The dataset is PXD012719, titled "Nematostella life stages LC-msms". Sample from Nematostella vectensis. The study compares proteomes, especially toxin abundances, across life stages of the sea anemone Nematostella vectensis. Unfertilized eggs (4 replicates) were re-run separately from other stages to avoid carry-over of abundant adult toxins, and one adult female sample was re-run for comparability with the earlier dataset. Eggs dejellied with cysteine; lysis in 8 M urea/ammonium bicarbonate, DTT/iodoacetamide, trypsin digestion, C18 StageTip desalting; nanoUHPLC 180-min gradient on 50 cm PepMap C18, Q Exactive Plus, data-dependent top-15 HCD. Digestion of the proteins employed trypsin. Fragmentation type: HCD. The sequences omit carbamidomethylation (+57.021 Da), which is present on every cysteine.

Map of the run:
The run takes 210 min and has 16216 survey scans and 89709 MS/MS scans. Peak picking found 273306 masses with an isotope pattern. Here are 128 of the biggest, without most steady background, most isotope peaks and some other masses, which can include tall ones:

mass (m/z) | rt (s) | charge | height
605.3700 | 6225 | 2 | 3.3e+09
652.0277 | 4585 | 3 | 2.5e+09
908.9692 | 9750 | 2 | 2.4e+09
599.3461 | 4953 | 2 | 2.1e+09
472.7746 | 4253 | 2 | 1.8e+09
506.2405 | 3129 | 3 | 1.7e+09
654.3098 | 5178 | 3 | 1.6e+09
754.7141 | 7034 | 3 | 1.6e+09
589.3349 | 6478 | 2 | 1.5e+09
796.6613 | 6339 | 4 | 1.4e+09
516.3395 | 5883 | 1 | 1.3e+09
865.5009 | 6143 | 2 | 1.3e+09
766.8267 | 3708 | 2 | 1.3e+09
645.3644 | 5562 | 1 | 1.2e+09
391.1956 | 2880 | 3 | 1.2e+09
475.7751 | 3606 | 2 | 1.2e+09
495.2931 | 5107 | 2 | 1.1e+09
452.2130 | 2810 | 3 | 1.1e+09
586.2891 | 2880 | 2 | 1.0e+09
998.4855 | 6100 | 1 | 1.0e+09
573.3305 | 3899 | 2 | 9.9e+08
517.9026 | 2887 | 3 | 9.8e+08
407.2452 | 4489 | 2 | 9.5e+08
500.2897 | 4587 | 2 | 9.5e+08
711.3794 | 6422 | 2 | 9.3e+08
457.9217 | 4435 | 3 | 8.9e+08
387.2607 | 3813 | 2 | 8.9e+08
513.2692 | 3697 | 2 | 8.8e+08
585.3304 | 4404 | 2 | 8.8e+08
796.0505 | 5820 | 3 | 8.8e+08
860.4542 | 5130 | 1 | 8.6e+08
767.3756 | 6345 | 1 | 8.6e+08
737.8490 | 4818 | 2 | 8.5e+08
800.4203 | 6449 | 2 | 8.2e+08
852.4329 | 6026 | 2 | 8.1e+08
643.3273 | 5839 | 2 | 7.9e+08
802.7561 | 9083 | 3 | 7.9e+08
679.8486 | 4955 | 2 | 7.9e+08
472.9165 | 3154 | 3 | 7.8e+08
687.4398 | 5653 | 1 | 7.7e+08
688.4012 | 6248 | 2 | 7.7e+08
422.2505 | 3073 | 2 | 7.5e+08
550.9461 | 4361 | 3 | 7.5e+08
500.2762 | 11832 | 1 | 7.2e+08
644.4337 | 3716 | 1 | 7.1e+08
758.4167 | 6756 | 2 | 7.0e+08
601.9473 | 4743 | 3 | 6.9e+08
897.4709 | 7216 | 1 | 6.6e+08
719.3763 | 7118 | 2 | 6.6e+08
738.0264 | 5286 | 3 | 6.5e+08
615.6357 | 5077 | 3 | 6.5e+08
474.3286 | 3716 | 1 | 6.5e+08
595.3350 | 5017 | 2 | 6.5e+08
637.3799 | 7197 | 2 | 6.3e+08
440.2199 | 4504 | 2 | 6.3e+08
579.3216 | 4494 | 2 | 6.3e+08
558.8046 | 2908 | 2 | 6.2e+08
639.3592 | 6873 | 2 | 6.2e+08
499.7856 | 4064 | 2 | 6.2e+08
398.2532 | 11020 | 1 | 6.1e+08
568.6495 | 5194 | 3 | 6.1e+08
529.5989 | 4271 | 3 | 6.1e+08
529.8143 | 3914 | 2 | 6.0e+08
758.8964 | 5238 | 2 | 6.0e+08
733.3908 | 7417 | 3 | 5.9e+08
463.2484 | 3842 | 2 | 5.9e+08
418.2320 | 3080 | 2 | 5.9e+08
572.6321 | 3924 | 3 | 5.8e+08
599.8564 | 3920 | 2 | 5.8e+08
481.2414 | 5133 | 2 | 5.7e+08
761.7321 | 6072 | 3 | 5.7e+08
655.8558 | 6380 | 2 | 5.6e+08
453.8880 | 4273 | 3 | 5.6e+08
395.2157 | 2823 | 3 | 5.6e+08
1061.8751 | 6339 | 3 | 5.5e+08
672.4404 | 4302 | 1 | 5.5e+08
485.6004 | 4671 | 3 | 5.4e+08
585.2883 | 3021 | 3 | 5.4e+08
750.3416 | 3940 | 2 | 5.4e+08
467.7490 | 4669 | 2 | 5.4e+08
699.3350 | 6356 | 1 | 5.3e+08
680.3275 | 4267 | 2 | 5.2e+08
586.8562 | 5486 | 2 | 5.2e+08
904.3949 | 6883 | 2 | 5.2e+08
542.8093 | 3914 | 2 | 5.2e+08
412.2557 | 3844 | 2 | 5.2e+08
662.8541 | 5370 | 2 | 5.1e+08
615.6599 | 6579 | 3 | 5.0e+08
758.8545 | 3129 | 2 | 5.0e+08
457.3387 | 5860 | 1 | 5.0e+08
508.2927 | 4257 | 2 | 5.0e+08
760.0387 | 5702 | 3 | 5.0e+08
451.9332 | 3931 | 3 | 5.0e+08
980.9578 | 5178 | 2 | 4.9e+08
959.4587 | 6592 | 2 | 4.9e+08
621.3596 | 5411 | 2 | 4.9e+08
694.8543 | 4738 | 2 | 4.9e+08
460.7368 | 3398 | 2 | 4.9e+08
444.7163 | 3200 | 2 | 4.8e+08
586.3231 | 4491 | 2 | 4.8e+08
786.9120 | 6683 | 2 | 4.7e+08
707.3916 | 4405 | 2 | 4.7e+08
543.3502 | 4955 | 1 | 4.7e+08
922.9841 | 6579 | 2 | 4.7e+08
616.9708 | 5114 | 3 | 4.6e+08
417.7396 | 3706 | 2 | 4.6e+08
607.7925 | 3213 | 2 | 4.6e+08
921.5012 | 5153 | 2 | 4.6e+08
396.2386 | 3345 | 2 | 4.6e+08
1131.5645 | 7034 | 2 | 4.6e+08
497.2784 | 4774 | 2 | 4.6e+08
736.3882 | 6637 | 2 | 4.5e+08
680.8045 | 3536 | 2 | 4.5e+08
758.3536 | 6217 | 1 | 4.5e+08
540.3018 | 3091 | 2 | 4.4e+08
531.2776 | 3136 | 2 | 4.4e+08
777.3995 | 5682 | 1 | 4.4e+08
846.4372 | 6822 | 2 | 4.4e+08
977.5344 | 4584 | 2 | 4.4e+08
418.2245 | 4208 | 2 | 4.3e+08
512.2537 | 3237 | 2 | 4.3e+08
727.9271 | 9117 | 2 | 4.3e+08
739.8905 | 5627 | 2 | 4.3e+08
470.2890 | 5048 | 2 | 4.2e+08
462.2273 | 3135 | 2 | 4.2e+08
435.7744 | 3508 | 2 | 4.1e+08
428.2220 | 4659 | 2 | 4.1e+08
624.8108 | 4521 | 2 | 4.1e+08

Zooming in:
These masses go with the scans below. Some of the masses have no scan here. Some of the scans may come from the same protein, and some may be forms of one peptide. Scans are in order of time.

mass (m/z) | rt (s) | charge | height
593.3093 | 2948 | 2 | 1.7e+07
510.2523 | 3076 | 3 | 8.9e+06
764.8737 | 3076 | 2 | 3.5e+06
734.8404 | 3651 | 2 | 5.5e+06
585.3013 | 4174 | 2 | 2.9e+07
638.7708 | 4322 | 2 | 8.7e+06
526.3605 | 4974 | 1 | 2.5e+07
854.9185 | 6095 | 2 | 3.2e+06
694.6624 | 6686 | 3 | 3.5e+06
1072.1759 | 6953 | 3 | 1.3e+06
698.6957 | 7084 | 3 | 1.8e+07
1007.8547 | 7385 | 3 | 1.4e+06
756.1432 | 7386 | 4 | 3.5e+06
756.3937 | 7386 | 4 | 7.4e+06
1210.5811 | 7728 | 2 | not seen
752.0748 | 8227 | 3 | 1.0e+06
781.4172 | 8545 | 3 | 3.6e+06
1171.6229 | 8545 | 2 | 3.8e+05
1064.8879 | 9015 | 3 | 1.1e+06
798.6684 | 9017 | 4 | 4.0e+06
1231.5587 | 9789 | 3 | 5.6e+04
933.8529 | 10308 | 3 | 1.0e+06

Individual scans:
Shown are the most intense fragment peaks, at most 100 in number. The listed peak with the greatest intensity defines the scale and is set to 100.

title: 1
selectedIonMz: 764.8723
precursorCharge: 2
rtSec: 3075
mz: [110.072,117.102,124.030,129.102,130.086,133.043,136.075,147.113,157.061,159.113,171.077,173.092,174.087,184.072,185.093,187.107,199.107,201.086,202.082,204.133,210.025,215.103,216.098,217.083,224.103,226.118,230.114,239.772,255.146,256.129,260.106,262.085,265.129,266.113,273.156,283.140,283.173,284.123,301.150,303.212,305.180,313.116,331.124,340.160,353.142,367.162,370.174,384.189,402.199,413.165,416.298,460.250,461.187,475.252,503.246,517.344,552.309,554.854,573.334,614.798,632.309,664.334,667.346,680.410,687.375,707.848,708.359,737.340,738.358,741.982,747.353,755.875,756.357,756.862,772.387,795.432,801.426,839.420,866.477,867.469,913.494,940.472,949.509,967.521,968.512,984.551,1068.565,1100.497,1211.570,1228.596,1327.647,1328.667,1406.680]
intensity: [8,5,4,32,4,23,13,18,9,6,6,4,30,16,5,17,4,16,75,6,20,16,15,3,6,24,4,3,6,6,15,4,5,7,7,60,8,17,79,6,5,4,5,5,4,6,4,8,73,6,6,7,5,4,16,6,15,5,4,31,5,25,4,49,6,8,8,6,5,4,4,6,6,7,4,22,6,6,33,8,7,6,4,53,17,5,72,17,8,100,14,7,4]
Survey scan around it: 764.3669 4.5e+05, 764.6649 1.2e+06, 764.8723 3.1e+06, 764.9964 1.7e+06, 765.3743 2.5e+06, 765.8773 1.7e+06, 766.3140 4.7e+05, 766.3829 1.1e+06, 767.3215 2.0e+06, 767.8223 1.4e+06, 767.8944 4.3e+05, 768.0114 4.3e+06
Peak labels:
mz,ion
147.113,y1
303.212,y2
416.298,y3
517.344,y4
680.410,y5
795.432,y6
866.477,y7
967.521,y8
1068.565,y9
1228.596,y10
614.798,y10^2
1327.647,y11
664.334,y11^2
707.848,y12^2
202.082,b2
301.150,b3
461.187,b4
129.102,y1-H2O
130.086,y1-NH3
949.509,y8-H2O
475.252,y8-H2O^2
1211.570,y10-NH3
184.072,b2-H2O
283.140,b3-H2O
284.123,b3-NH3
174.087,a2
273.156,a3
755.875,p-H2O^2
756.357,p-NH3^2
159.113,internal-SV-CO
173.092,internal-TA
187.107,internal-SV
260.106,internal-VC
262.085,internal-CT
133.043,immonium C(cam)
136.075,immonium Y
756.862,p-NH3^2+i
Call: NSVCTTADYTLRK 0.99
Source protein: Lipocalin/cytosolic fatty-acid binding domain-containing protein (NEMVEDRAFT_v1g54537, A7SH62)

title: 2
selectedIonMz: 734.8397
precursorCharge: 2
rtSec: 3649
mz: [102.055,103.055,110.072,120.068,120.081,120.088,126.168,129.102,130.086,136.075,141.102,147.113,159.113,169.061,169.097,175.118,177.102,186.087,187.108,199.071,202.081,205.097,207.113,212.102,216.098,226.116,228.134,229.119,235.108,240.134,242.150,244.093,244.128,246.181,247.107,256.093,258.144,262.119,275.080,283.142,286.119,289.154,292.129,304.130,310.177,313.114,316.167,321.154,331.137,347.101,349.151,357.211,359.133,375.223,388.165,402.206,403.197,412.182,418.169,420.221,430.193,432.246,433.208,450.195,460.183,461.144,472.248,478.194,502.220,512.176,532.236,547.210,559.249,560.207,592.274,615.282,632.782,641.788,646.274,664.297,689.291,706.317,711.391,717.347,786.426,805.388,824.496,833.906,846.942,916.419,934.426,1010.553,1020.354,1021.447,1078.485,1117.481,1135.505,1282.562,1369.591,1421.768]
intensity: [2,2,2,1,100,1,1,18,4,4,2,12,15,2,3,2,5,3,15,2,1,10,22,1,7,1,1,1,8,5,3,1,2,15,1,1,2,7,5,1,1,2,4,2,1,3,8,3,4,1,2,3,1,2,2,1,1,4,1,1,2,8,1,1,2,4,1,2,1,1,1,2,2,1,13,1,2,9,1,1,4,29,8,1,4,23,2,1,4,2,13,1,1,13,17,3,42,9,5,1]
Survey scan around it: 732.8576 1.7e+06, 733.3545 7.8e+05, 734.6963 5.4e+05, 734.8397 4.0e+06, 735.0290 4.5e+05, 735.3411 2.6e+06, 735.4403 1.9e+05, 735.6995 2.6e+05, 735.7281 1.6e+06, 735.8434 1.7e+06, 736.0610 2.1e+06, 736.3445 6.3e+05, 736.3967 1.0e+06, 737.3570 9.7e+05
Peak labels:
mz,ion
147.113,y1
246.181,y2
375.223,y3
432.246,y4
592.274,y5
706.317,y6
805.388,y7
403.197,y7^2
934.426,y8
1021.447,y9
1078.485,y10
1135.505,y11
1282.562,y12
641.788,y12^2
1369.591,y13
187.108,b2
664.297,b7
129.102,y1-H2O
130.086,y1-NH3
357.211,y3-H2O
689.291,y6-NH3
916.419,y8-H2O
1117.481,y11-H2O
559.249,y11-H2O^2
632.782,y12-H2O^2
169.097,b2-H2O
316.167,b3-H2O
646.274,b7-H2O
159.113,a2
177.102,internal-FG-CO
202.081,internal-GGS
205.097,internal-FG
207.113,internal-SF-CO
229.119,internal-EV
235.108,internal-SF
262.119,internal-FGG
275.080,internal-NC
292.129,internal-SFG
347.101,internal-CGE
349.151,internal-SFGG
430.193,internal-SEVN
461.144,internal-NCGE
102.055,immonium E
120.081,immonium F
Call: VSFGGSEVNCGEVK 0.99
Source protein: Uncharacterized protein (NEMVEDRAFT_v1g238827, A7RJX0)

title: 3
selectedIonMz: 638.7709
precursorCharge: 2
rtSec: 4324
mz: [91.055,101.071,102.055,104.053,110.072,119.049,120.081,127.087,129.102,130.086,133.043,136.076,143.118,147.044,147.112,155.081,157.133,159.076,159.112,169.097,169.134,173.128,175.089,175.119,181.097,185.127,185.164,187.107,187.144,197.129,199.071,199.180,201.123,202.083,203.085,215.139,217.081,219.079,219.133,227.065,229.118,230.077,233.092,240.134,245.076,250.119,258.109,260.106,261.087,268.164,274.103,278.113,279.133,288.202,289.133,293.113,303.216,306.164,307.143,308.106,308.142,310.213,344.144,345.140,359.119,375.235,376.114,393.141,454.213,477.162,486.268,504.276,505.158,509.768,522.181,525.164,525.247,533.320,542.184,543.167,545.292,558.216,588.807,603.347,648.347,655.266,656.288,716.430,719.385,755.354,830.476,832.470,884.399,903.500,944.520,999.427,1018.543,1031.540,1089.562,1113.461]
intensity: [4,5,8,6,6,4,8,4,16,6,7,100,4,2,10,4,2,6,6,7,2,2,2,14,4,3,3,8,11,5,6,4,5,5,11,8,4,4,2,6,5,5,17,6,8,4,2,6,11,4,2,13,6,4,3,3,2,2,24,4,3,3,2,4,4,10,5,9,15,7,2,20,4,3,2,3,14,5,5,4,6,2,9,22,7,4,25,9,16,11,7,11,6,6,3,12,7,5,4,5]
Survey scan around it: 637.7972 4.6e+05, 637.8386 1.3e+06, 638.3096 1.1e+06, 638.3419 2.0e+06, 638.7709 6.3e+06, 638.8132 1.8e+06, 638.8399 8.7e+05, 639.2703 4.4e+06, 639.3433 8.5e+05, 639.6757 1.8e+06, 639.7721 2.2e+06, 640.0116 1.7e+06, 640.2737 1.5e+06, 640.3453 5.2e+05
Peak labels:
mz,ion
147.112,y1
307.143,y2
454.213,y3
525.247,y4
656.288,y5
755.354,y6
884.399,y7
999.427,y8
1113.461,y9
278.113,b2
393.141,b3
522.181,b4
129.102,y1-H2O
130.086,y1-NH3
289.133,y2-H2O
260.106,b2-H2O
261.087,b2-NH3
376.114,b3-NH3
505.158,b4-NH3
250.119,a2
344.144,internal-DEV
359.119,internal-NDE
102.055,immonium E
104.053,immonium M
120.081,immonium F
133.043,immonium C(cam)
136.076,immonium Y
Call: YNDEVMAFCK 0.99
Source protein: Lipocalin/cytosolic fatty-acid binding domain-containing protein (NEMVEDRAFT_v1g54537, A7SH62)

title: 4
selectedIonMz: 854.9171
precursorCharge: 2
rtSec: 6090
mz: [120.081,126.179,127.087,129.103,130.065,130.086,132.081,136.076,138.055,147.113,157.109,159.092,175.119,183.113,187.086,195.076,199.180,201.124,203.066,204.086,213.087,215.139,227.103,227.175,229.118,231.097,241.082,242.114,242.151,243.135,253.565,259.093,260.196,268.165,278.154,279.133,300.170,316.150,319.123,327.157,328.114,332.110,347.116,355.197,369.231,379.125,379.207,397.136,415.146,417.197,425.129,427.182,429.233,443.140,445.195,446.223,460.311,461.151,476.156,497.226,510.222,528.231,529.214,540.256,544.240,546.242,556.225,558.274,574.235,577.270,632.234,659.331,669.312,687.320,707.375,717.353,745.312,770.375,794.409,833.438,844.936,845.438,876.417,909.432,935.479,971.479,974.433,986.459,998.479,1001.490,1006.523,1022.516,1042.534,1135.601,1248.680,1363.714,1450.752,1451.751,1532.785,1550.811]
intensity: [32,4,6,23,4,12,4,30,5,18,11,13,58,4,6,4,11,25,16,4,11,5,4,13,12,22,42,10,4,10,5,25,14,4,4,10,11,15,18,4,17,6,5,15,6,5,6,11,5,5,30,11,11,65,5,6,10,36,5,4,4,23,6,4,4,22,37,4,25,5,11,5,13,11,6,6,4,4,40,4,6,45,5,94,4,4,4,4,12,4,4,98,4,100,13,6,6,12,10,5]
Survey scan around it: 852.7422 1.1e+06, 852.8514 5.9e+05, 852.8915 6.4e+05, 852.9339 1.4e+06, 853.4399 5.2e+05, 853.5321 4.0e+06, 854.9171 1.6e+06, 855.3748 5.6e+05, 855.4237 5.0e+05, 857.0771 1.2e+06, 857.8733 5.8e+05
Peak labels:
mz,ion
147.113,y1
260.196,y2
460.311,y4
707.375,y6
794.409,y7
909.432,y8
1022.516,y9
1135.601,y10
1248.680,y11
1363.714,y12
1450.752,y13
259.093,b2
461.151,b4
574.235,b5
687.320,b6
129.103,y1-H2O
130.086,y1-NH3
241.082,b2-H2O
328.114,b3-H2O
443.140,b4-H2O
556.225,b5-H2O
669.312,b6-H2O
231.097,a2
546.242,a5
183.113,internal-SI-H2O
199.180,internal-IL-CO
201.124,internal-SI
203.066,internal-SD
227.175,internal-IL
229.118,internal-DI
316.150,internal-SDI
332.110,internal-ESD
429.233,internal-SDIL
445.195,internal-ESDI
Call: EESDILLDSCSSILK 0.99
Source protein: Uncharacterized protein (NEMVEDRAFT_v1g238827, A7RJX0)

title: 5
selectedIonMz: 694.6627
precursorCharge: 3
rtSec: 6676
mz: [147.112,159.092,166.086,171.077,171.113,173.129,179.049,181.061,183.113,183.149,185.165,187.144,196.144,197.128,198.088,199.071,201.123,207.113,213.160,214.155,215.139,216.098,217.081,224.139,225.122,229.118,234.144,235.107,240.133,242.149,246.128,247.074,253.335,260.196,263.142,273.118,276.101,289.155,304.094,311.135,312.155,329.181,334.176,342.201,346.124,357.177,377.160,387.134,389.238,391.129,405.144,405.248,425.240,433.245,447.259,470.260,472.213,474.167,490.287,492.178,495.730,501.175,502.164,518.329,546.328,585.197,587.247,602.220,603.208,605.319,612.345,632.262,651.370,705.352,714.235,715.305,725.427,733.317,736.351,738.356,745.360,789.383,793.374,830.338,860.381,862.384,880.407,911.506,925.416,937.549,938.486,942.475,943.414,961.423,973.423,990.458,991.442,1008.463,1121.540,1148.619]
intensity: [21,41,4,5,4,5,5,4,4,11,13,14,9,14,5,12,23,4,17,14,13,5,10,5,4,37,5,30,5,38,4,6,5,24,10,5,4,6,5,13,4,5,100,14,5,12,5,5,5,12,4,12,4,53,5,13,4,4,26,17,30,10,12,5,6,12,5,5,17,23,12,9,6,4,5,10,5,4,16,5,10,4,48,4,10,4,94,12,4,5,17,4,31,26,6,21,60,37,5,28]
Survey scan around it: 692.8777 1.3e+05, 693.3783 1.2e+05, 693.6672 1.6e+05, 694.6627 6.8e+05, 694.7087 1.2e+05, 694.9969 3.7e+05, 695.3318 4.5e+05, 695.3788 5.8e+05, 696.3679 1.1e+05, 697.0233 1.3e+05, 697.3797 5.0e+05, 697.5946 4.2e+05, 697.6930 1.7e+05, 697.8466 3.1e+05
Peak labels:
mz,ion
147.112,y1
260.196,y2
389.238,y3
490.287,y4
605.319,y5
736.351,y6
793.374,y7
880.407,y8
1008.463,y9
1121.540,y10
229.118,b2
342.201,b3
470.260,b4
745.360,b7
860.381,b8
961.423,b9
990.458,y9-H2O
991.442,y9-NH3
495.730,y9-H2O^2
943.414,b9-H2O
201.123,a2
187.144,internal-TI-CO
197.128,internal-TI-H2O
198.088,internal-QS-H2O
199.071,internal-DT-H2O
214.155,internal-IQ-CO
215.139,internal-TI
216.098,internal-QS
217.081,internal-DT
242.149,internal-IQ
247.074,internal-MD
273.118,internal-QSG
276.101,internal-SGM
304.094,internal-GMD
329.181,internal-IQS
346.124,internal-DTE
357.177,internal-DIQ
391.129,internal-SGMD
405.144,internal-GMDT
Call: LDIQSGMDTIQSGMDTELK 0.99
Source protein: Uncharacterized protein (NEMVEDRAFT_v1g238827, A7RJX0)

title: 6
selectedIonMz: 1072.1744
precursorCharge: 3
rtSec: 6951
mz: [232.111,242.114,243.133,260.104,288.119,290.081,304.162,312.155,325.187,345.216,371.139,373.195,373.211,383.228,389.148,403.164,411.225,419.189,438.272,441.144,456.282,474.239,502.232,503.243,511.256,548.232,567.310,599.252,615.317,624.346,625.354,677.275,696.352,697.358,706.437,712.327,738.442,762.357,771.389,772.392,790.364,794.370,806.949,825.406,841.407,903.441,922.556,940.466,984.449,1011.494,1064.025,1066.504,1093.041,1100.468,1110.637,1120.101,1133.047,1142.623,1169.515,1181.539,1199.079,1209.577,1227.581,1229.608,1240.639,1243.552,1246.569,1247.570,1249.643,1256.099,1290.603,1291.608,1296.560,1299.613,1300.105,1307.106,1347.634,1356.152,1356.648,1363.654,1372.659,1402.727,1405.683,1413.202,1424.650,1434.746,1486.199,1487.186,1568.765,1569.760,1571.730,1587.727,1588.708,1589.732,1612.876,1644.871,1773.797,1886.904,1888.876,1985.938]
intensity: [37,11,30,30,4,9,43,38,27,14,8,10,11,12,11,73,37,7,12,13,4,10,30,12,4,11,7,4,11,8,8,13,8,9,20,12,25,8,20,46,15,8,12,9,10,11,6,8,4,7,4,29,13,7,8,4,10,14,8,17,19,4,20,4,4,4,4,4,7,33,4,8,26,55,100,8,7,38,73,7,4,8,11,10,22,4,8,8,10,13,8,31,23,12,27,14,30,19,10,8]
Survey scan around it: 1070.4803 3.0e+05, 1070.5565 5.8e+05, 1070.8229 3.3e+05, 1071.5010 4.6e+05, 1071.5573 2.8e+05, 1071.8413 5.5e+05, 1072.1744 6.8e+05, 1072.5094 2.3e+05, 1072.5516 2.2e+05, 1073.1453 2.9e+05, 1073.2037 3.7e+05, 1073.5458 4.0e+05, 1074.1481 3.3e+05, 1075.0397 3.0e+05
Peak labels:
mz,ion
304.162,y2
419.189,y3
548.232,y4
677.275,y5
790.364,y6
903.441,y7
1066.504,y8
1181.539,y9
1296.560,y10
1424.650,y11
1587.727,y12
794.370,y12^2
1773.797,y13
1886.904,y14
1985.938,y15
1093.041,y17^2
1199.079,y19^2
1256.099,y21^2
1299.613,y22^2
1356.152,y23^2
1405.683,y24^2
243.133,b2
403.164,b3
502.232,b4
615.317,b5
1227.581,b12
1247.570,y21-NH3^2
1290.603,y22-H2O^2
1347.634,y23-NH3^2
1209.577,b12-H2O
474.239,a4
371.139,internal-ECV-H2O
389.148,internal-ECV
511.256,internal-PDAQV
1300.105,y22^2+i
1356.648,y23^2+i
Call: LECVISGGPDAQVLWYKDDYLLEEDER selected as M+2 0.99
Source protein: Ig-like domain-containing protein (NEMVEDRAFT_v1g80596, A7RGM0)

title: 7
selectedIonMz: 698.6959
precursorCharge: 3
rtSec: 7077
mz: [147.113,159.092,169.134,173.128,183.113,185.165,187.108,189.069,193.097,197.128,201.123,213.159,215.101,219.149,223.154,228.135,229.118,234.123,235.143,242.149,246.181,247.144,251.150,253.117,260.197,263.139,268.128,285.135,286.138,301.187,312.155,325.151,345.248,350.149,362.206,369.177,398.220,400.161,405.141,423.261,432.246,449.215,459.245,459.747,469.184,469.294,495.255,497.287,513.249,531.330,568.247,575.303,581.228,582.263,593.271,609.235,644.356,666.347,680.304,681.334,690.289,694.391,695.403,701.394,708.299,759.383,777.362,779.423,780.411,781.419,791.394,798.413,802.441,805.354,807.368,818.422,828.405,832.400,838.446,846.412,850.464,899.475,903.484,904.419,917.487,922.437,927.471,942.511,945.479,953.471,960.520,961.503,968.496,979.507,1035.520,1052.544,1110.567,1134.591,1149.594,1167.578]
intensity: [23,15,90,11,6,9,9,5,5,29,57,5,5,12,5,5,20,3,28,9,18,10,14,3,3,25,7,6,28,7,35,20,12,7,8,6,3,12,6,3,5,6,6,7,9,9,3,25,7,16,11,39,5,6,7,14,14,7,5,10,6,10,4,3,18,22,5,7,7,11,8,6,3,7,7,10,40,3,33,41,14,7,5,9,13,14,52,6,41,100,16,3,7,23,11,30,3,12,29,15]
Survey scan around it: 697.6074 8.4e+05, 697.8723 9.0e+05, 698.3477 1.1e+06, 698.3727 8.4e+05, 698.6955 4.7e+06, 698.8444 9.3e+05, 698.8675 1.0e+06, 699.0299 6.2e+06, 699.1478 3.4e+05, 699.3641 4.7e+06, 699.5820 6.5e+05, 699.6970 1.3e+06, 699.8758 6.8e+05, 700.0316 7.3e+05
Peak labels:
mz,ion
147.113,y1
246.181,y2
345.248,y3
173.128,y3^2
531.330,y4
694.391,y5
781.419,y6
838.446,y7
953.471,y8
1052.544,y9
1149.594,y10
575.303,y10^2
247.144,b2
497.287,b4
644.356,b5
759.383,b6
846.412,b7
945.479,b8
1035.520,y9-NH3
828.405,b7-H2O
927.471,b8-H2O
219.149,a2
469.294,a4
818.422,a7
917.487,a8
169.134,internal-VP-CO
185.165,internal-VL-CO
187.108,internal-SV
197.128,internal-VP
213.159,internal-VL
215.101,internal-VD
223.154,internal-LH-CO
251.150,internal-LH
285.135,internal-HF
312.155,internal-PVD
350.149,internal-YW
369.177,internal-PVDG
398.220,internal-LHF
400.161,internal-HFD
449.215,internal-YWV
513.249,internal-LHFD
159.092,immonium W
Call: FVLHFDSVPVDGSYWVVK 0.99
Source protein: Lipocalin/cytosolic fatty-acid binding domain-containing protein (NEMVEDRAFT_v1g54537, A7SH62)
Another precursor seems to contribute: DLGMEALNEYLK, charge 2, m/z 698.34; its peaks: b2 229.118, y2 260.197, b3 286.138, y3 423.261, y5 666.347, y7 850.464, y8 979.507, y10 1167.578

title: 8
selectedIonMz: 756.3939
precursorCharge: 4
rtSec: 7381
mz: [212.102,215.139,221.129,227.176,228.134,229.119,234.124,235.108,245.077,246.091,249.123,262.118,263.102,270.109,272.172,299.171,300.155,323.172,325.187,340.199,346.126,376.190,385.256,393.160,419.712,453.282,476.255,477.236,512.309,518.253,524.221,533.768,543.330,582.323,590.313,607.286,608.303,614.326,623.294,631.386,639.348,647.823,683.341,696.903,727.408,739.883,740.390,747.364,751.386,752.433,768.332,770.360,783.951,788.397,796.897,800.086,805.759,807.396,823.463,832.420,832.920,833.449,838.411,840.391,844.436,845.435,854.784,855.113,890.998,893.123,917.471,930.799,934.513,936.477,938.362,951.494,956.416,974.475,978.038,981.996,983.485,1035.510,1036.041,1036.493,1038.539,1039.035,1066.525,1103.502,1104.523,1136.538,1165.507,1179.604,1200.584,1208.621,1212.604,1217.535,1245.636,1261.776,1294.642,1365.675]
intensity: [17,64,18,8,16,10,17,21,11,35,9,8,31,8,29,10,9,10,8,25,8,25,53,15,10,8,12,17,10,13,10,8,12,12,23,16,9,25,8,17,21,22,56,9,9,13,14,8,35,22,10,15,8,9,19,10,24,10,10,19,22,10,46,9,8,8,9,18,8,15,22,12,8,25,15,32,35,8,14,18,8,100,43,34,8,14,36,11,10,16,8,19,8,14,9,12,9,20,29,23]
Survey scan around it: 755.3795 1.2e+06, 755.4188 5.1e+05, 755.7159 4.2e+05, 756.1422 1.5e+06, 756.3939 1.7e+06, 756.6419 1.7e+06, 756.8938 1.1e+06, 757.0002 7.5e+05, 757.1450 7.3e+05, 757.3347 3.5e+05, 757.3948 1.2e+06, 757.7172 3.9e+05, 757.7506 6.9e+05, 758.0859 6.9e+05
Peak labels:
mz,ion
272.172,y2
385.256,y3
614.326,y5
751.386,y6
376.190,y6^2
838.411,y7
419.712,y7^2
951.494,y8
476.255,y8^2
1066.525,y9
533.768,y9^2
1179.604,y10
590.313,y10^2
1294.642,y11
647.823,y11^2
1365.675,y12
683.341,y12^2
739.883,y13^2
796.897,y14^2
832.420,y15^2
917.471,y17^2
981.996,y18^2
1038.539,y19^2
805.759,y22^3
854.784,y23^3
936.477,y25^3
215.139,b2
607.286,b5
1245.636,b11
1036.041,b19^2
788.397,y14-NH3^2
212.102,internal-PN
228.134,internal-NL
229.119,internal-DL
234.124,internal-NF-CO
246.091,internal-MN
262.118,internal-NF
299.171,internal-LAN
300.155,internal-LEG
340.199,internal-PNK
393.160,internal-MNF
453.282,internal-PNKL
582.323,internal-PNKLE
639.348,internal-PNKLEG
740.390,y13^2+i
832.920,y15^2+i
855.113,y23^3+i
1039.035,y19^2+i
Call: TIMNFPNKLEGLANLADLDLSHNDLPR selected as M+1 0.98
Source protein: Gelsolin-like domain-containing protein (NEMVEDRAFT_v1g192951, A7SS67)

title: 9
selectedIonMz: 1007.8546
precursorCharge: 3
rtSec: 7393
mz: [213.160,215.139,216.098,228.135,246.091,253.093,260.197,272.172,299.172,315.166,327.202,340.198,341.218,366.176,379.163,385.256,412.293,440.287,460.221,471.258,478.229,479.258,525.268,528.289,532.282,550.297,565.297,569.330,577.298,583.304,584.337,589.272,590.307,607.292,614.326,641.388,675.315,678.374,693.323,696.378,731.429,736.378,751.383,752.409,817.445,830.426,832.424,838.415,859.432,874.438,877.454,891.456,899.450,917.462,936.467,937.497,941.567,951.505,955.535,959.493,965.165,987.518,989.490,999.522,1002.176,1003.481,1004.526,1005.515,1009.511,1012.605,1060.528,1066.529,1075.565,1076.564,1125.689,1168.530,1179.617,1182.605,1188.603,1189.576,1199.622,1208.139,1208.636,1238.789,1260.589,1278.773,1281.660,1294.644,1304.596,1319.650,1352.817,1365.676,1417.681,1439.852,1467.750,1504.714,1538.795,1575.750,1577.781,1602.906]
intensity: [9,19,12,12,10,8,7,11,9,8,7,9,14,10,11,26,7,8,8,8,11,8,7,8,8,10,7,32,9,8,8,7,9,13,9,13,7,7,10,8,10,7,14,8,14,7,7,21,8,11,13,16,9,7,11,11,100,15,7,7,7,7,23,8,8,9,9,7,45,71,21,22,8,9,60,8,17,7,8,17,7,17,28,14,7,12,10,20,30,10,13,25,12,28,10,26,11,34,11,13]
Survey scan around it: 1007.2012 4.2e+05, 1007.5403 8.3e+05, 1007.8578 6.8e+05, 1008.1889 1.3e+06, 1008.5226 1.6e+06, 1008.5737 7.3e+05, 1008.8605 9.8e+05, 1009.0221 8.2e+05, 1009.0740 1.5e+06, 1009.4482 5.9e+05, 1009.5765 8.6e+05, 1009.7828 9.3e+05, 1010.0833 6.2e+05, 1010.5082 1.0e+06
Peak labels:
mz,ion
272.172,y2
385.256,y3
614.326,y5
751.383,y6
838.415,y7
951.505,y8
1066.529,y9
1179.617,y10
590.307,y10^2
1294.644,y11
1365.676,y12
832.424,y15^2
917.462,y17^2
1208.139,y22^2
1281.660,y23^2
215.139,b2
460.221,b4
607.292,b5
1188.603,b10
1199.622,y22-NH3^2
589.272,b5-H2O
1002.176,p-NH3^3
299.172,internal-LAN
340.198,internal-PNK
1208.636,y22^2+i
Call: TIMNFPNKLEGLANLADLDLSHNDLPR 0.99
Source protein: Gelsolin-like domain-containing protein (NEMVEDRAFT_v1g192951, A7SS67)

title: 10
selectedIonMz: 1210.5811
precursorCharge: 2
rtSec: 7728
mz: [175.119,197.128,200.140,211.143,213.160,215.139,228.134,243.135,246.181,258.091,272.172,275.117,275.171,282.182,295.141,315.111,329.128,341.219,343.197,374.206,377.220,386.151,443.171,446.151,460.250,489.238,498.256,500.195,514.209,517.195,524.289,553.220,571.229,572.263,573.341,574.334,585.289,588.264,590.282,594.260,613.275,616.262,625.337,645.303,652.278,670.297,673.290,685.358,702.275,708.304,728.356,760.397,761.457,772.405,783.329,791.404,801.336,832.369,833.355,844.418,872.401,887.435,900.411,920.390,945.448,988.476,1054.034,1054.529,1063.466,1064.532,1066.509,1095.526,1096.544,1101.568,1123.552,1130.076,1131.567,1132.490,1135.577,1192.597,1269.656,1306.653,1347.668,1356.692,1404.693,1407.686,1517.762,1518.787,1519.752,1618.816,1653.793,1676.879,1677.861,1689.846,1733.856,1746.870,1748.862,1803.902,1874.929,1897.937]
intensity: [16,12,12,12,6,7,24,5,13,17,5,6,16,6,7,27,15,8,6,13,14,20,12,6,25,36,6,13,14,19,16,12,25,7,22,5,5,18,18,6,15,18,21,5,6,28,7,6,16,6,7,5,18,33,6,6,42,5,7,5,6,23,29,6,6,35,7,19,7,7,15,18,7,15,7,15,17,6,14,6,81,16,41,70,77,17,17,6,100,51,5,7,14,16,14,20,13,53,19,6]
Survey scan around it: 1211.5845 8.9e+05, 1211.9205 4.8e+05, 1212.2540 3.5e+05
Peak labels: -
Call: not identified
A peptide near this m/z would explain some peaks: VITPLYDTLGPDACAFIINQAK, charge 2, m/z 1210.63; its peaks: b2 213.160, y4 460.250, y12 1347.668, y13 1404.693, y15 1618.816, y16 1733.856

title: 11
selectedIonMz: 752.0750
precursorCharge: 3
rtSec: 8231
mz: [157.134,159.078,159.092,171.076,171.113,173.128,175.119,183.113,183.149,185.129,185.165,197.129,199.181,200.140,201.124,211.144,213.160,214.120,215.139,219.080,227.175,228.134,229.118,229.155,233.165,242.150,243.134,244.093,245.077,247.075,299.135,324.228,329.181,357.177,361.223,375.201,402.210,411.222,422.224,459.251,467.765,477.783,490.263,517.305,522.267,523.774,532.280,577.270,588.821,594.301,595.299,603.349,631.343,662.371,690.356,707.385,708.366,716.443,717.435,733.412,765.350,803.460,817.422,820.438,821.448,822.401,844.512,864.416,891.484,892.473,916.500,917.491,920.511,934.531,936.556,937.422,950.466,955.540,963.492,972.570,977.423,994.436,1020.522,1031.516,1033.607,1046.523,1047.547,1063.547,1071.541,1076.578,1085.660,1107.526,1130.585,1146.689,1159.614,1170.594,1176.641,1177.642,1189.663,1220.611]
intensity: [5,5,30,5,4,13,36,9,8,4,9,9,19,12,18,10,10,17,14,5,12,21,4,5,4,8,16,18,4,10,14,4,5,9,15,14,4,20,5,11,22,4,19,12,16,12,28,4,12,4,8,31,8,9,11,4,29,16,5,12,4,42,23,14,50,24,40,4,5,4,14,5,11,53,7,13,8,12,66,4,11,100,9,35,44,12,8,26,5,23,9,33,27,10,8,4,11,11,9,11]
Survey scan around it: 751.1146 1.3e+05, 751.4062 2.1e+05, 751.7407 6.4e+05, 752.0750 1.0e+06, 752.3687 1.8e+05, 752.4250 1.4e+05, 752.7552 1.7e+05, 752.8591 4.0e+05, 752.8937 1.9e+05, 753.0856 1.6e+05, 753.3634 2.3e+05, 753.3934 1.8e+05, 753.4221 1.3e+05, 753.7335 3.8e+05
Peak labels:
mz,ion
175.119,y1
361.223,y3
490.263,y4
603.349,y5
716.443,y6
803.460,y7
963.492,y8
1076.578,y9
1189.663,y10
228.134,b2
329.181,b3
594.301,b5
707.385,b6
411.222,b7^2
467.765,b8^2
1063.547,b9
532.280,b9^2
1176.641,b10
588.821,b10^2
821.448,y14-NH3^2
577.270,b5-NH3
690.356,b6-NH3
402.210,b7-H2O^2
916.500,b8-H2O
917.491,b8-NH3
459.251,b8-NH3^2
1046.523,b9-NH3
523.774,b9-NH3^2
1159.614,b10-NH3
200.140,a2
357.177,internal-NLE
1177.642,b10+i
Call: QVTHQINLELICSILESVR selected as M+2 0.99
Source protein: Nuclear pore complex protein Nup155 (NEMVEDRAFT_v1g142315, A7T1X3)

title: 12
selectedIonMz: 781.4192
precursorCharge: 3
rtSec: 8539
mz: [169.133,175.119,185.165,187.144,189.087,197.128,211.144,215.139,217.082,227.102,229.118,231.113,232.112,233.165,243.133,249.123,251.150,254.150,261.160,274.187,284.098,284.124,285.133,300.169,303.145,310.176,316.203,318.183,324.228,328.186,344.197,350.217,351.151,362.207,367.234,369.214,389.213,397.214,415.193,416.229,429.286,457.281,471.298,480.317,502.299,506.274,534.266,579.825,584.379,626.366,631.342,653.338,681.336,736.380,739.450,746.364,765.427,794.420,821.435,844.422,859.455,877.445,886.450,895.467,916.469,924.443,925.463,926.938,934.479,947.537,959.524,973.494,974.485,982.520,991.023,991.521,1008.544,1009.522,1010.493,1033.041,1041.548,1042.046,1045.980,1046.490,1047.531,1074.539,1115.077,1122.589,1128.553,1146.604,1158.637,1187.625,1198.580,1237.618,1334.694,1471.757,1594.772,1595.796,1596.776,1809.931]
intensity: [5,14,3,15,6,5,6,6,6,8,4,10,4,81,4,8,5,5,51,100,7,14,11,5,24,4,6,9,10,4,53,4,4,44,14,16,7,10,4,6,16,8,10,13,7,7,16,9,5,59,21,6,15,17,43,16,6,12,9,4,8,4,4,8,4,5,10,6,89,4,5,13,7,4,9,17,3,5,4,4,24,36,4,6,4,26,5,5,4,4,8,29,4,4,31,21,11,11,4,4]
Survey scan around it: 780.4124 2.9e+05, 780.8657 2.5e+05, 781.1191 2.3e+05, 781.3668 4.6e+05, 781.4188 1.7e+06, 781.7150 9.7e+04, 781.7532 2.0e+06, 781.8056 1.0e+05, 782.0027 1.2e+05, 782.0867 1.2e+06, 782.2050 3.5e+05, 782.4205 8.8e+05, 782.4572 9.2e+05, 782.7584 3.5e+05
Peak labels:
mz,ion
175.119,y1
274.187,y2
389.213,y3
502.299,y4
631.342,y5
746.364,y6
859.455,y7
973.494,y8
1074.539,y9
1187.625,y10
1334.694,y11
1471.757,y12
736.380,y12^2
821.435,y14^2
934.479,y16^2
991.023,y17^2
1041.548,y18^2
1115.077,y19^2
261.160,b2
362.207,b3
1008.544,b9
877.445,y15-NH3^2
982.520,y17-NH3^2
1033.041,y18-NH3^2
344.197,b3-H2O
457.281,b4-H2O
233.165,a2
187.144,internal-TL-CO
197.128,internal-TL-H2O
211.144,internal-LP
215.139,internal-TL
227.102,internal-PE
229.118,internal-LD
231.113,internal-FT-H2O
243.133,internal-EL
249.123,internal-FT
251.150,internal-IH
284.124,internal-PEG
285.133,internal-HF
328.186,internal-LDV
534.266,internal-PEGIH
681.336,internal-PEGIHF
991.521,y17^2+i
1042.046,y18^2+i
Call: LFTLPEGIHFLTNLDELDVR 0.99
Source protein: Gelsolin-like domain-containing protein (NEMVEDRAFT_v1g192951, A7SS67)

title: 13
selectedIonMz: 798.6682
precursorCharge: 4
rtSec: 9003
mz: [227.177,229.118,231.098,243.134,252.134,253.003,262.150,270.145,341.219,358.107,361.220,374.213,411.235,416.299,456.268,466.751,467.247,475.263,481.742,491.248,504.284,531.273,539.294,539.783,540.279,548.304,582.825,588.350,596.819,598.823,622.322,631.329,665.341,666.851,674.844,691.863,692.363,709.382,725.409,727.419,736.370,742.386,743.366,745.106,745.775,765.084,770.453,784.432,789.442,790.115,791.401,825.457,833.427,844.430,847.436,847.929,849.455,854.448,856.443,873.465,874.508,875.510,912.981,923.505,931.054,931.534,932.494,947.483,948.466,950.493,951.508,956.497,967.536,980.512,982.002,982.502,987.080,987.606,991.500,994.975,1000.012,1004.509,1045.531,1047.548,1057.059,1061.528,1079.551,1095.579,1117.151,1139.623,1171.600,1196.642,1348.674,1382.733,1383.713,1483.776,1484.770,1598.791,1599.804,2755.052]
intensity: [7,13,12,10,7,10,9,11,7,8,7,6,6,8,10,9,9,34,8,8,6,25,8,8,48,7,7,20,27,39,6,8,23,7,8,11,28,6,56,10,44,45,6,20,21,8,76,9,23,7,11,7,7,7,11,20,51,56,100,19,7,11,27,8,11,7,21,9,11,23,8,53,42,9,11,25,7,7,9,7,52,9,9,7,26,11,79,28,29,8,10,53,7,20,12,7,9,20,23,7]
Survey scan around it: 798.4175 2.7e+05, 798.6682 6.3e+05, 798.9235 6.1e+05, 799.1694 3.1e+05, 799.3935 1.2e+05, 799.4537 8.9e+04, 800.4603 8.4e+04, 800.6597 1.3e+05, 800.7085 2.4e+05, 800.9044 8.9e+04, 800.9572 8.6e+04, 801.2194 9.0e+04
Peak labels:
mz,ion
262.150,y2
361.220,y3
475.263,y4
588.350,y5
725.409,y6
854.448,y7
967.536,y8
1095.579,y9
548.304,y9^2
1196.642,y10
598.823,y10^2
1382.733,y11
691.863,y11^2
1483.776,y12
742.386,y12^2
1598.791,y13
856.443,y14^2
912.981,y15^2
956.497,y16^2
1000.012,y17^2
1171.600,y20^2
665.341,b6
736.370,b7
849.455,b8
950.493,b9
1079.551,b10
540.279,b10^2
596.819,b11^2
539.294,y9-H2O^2
539.783,y9-NH3^2
791.401,y13-NH3^2
847.436,y14-H2O^2
847.929,y14-NH3^2
947.483,y16-H2O^2
991.500,y17-NH3^2
1047.548,y18-H2O^2
932.494,b9-H2O
466.751,b9-H2O^2
467.247,b9-NH3^2
1061.528,b10-H2O
531.273,b10-H2O^2
631.329,b12-H2O^2
1348.674,b13-H2O
674.844,b13-H2O^2
227.177,internal-LI
229.118,internal-ID
231.098,internal-TE
243.134,internal-EL
692.363,y11^2+i
1484.770,y12+i
1599.804,y13+i
Call: VNLSHNAITELSSLIDTWTQLEHLNVSR selected as M+1 0.99
Source protein: Gelsolin-like domain-containing protein (NEMVEDRAFT_v1g192951, A7SS67)

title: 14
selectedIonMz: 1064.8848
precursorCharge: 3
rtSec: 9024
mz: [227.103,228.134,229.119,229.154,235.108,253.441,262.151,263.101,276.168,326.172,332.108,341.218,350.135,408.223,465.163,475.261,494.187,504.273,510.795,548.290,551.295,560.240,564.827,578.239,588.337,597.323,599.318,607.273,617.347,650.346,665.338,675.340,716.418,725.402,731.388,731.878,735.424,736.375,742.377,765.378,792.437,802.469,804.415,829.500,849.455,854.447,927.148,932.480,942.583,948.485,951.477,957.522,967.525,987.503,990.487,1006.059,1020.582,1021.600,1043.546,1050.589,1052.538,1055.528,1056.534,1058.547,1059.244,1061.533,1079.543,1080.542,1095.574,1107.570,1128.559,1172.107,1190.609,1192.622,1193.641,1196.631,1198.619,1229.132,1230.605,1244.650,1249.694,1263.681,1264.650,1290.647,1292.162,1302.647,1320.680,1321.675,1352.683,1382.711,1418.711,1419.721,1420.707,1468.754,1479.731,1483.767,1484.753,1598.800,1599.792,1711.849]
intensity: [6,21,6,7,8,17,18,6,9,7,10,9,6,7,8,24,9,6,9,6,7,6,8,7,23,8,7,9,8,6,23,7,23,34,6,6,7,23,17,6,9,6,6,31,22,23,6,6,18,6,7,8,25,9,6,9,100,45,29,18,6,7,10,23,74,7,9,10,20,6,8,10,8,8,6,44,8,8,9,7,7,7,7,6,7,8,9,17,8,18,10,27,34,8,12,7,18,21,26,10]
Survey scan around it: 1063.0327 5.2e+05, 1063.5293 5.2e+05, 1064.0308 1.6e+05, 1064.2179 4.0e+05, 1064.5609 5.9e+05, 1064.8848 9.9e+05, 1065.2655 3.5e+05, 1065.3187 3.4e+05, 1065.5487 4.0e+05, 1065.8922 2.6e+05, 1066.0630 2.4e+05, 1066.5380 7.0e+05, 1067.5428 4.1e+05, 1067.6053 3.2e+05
Peak labels:
mz,ion
262.151,y2
475.261,y4
588.337,y5
725.402,y6
854.447,y7
967.525,y8
1095.574,y9
548.290,y9^2
1196.631,y10
1382.711,y11
1483.767,y12
742.377,y12^2
1598.800,y13
1711.849,y14
1263.681,y22^2
1320.680,y23^2
551.295,b5
665.338,b6
736.375,b7
849.455,b8
1079.543,b10
1192.622,b11
932.480,b9-H2O
1061.533,b10-H2O
675.340,b13-NH3^2
731.388,b14-H2O^2
731.878,b14-NH3^2
1058.547,p-NH3^3
1080.542,b10+i
1599.792,y13+i
Call: VNLSHNAITELSSLIDTWTQLEHLNVSR selected as M+2 0.99
Source protein: Gelsolin-like domain-containing protein (NEMVEDRAFT_v1g192951, A7SS67)

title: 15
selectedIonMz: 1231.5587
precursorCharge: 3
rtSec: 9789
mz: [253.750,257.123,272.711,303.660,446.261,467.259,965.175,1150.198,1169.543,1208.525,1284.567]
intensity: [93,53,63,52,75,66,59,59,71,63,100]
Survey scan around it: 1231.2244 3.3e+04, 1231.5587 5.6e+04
Peak labels:
mz,ion
446.261,y4
1169.543,y10
1284.567,y11
257.123,b2
467.259,b4
Call: QQPIPDSEQQQLVEEWNEDLDGMECFVLEGK selected as M+2 0.55; something else 0.45
Source protein: Gelsolin-like domain-containing protein (NEMVEDRAFT_v1g192951, A7SS67), if the peptide is right

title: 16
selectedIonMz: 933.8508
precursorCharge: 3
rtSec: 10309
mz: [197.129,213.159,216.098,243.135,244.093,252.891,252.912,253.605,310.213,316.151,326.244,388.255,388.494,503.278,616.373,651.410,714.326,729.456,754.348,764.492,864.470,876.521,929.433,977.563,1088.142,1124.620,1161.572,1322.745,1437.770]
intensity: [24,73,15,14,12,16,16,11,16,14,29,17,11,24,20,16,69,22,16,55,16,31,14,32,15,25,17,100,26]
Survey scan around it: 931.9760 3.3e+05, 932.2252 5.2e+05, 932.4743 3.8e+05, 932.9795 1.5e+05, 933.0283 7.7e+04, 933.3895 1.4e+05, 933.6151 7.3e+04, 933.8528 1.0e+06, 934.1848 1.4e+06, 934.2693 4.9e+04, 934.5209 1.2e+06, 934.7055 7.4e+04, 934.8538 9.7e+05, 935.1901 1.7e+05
Peak labels:
mz,ion
388.255,y4
503.278,y5
616.373,y6
729.456,y7
876.521,y8
977.563,y9
1124.620,y10
1322.745,y12
1437.770,y13
213.159,b2
326.244,b3
651.410,b6
764.492,b7
243.135,y5-H2O^2
197.129,internal-PV
244.093,internal-DAG
310.213,internal-PVL
316.151,internal-SLD
Call: VLLEPVLPDVSSLDPTFTFILDAGLK 0.99
Source protein: Gelsolin-like domain-containing protein (NEMVEDRAFT_v1g192951, A7SS67)

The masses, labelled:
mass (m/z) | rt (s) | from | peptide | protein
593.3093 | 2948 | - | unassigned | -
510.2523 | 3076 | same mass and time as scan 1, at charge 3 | NSVCTTADYTLRK | Lipocalin/cytosolic fatty-acid binding domain-containing protein (A7SH62)
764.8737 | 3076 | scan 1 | NSVCTTADYTLRK | Lipocalin/cytosolic fatty-acid binding domain-containing protein (A7SH62)
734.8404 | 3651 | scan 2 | VSFGGSEVNCGEVK | Uncharacterized protein (A7RJX0)
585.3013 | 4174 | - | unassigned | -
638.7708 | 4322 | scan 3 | YNDEVMAFCK | Lipocalin/cytosolic fatty-acid binding domain-containing protein (A7SH62)
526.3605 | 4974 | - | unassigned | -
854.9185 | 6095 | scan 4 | EESDILLDSCSSILK | Uncharacterized protein (A7RJX0)
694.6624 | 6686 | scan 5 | LDIQSGMDTIQSGMDTELK | Uncharacterized protein (A7RJX0)
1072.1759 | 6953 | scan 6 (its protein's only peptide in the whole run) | LECVISGGPDAQVLWYKDDYLLEEDER selected as M+2 | Ig-like domain-containing protein (A7RGM0) (rests on one peptide)
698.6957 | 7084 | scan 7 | FVLHFDSVPVDGSYWVVK | Lipocalin/cytosolic fatty-acid binding domain-containing protein (A7SH62)
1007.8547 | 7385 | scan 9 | TIMNFPNKLEGLANLADLDLSHNDLPR | Gelsolin-like domain-containing protein (A7SS67)
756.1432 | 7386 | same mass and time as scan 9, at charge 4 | TIMNFPNKLEGLANLADLDLSHNDLPR | Gelsolin-like domain-containing protein (A7SS67)
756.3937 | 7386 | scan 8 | TIMNFPNKLEGLANLADLDLSHNDLPR selected as M+1 | Gelsolin-like domain-containing protein (A7SS67)
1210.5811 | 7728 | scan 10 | unassigned | -
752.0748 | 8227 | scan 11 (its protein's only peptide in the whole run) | QVTHQINLELICSILESVR selected as M+2 | Nuclear pore complex protein Nup155 (A7T1X3) (rests on one peptide)
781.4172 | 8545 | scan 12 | LFTLPEGIHFLTNLDELDVR | Gelsolin-like domain-containing protein (A7SS67)
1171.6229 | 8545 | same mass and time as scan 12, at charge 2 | LFTLPEGIHFLTNLDELDVR | Gelsolin-like domain-containing protein (A7SS67)
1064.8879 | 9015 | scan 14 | VNLSHNAITELSSLIDTWTQLEHLNVSR selected as M+2 | Gelsolin-like domain-containing protein (A7SS67)
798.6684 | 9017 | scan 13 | VNLSHNAITELSSLIDTWTQLEHLNVSR selected as M+1 | Gelsolin-like domain-containing protein (A7SS67)
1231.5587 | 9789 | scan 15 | QQPIPDSEQQQLVEEWNEDLDGMECFVLEGK selected as M+2 (uncertain) | Gelsolin-like domain-containing protein (A7SS67), if the peptide is right
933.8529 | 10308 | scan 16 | VLLEPVLPDVSSLDPTFTFILDAGLK | Gelsolin-like domain-containing protein (A7SS67)

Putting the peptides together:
- Scans 1, 3 and 7: 3 peptides of Lipocalin/cytosolic fatty-acid binding domain-containing protein (NEMVEDRAFT_v1g54537, A7SH62). These scans cover residues 31-43, 80-97 and 132-141 of its 163 residues.
- Scans 2, 4 and 5: 3 peptides of Uncharacterized protein (NEMVEDRAFT_v1g238827, A7RJX0). These scans cover residues 65-79, 83-96 and 155-173 of its 235 residues.
- Scans 8, 9, 12, 13, 14 and 16: 4 peptides of Gelsolin-like domain-containing protein (NEMVEDRAFT_v1g192951, A7SS67). These scans cover residues 180-206, 220-247, 321-340 and 601-626 of its 899 residues. Scan 15 may belong here too.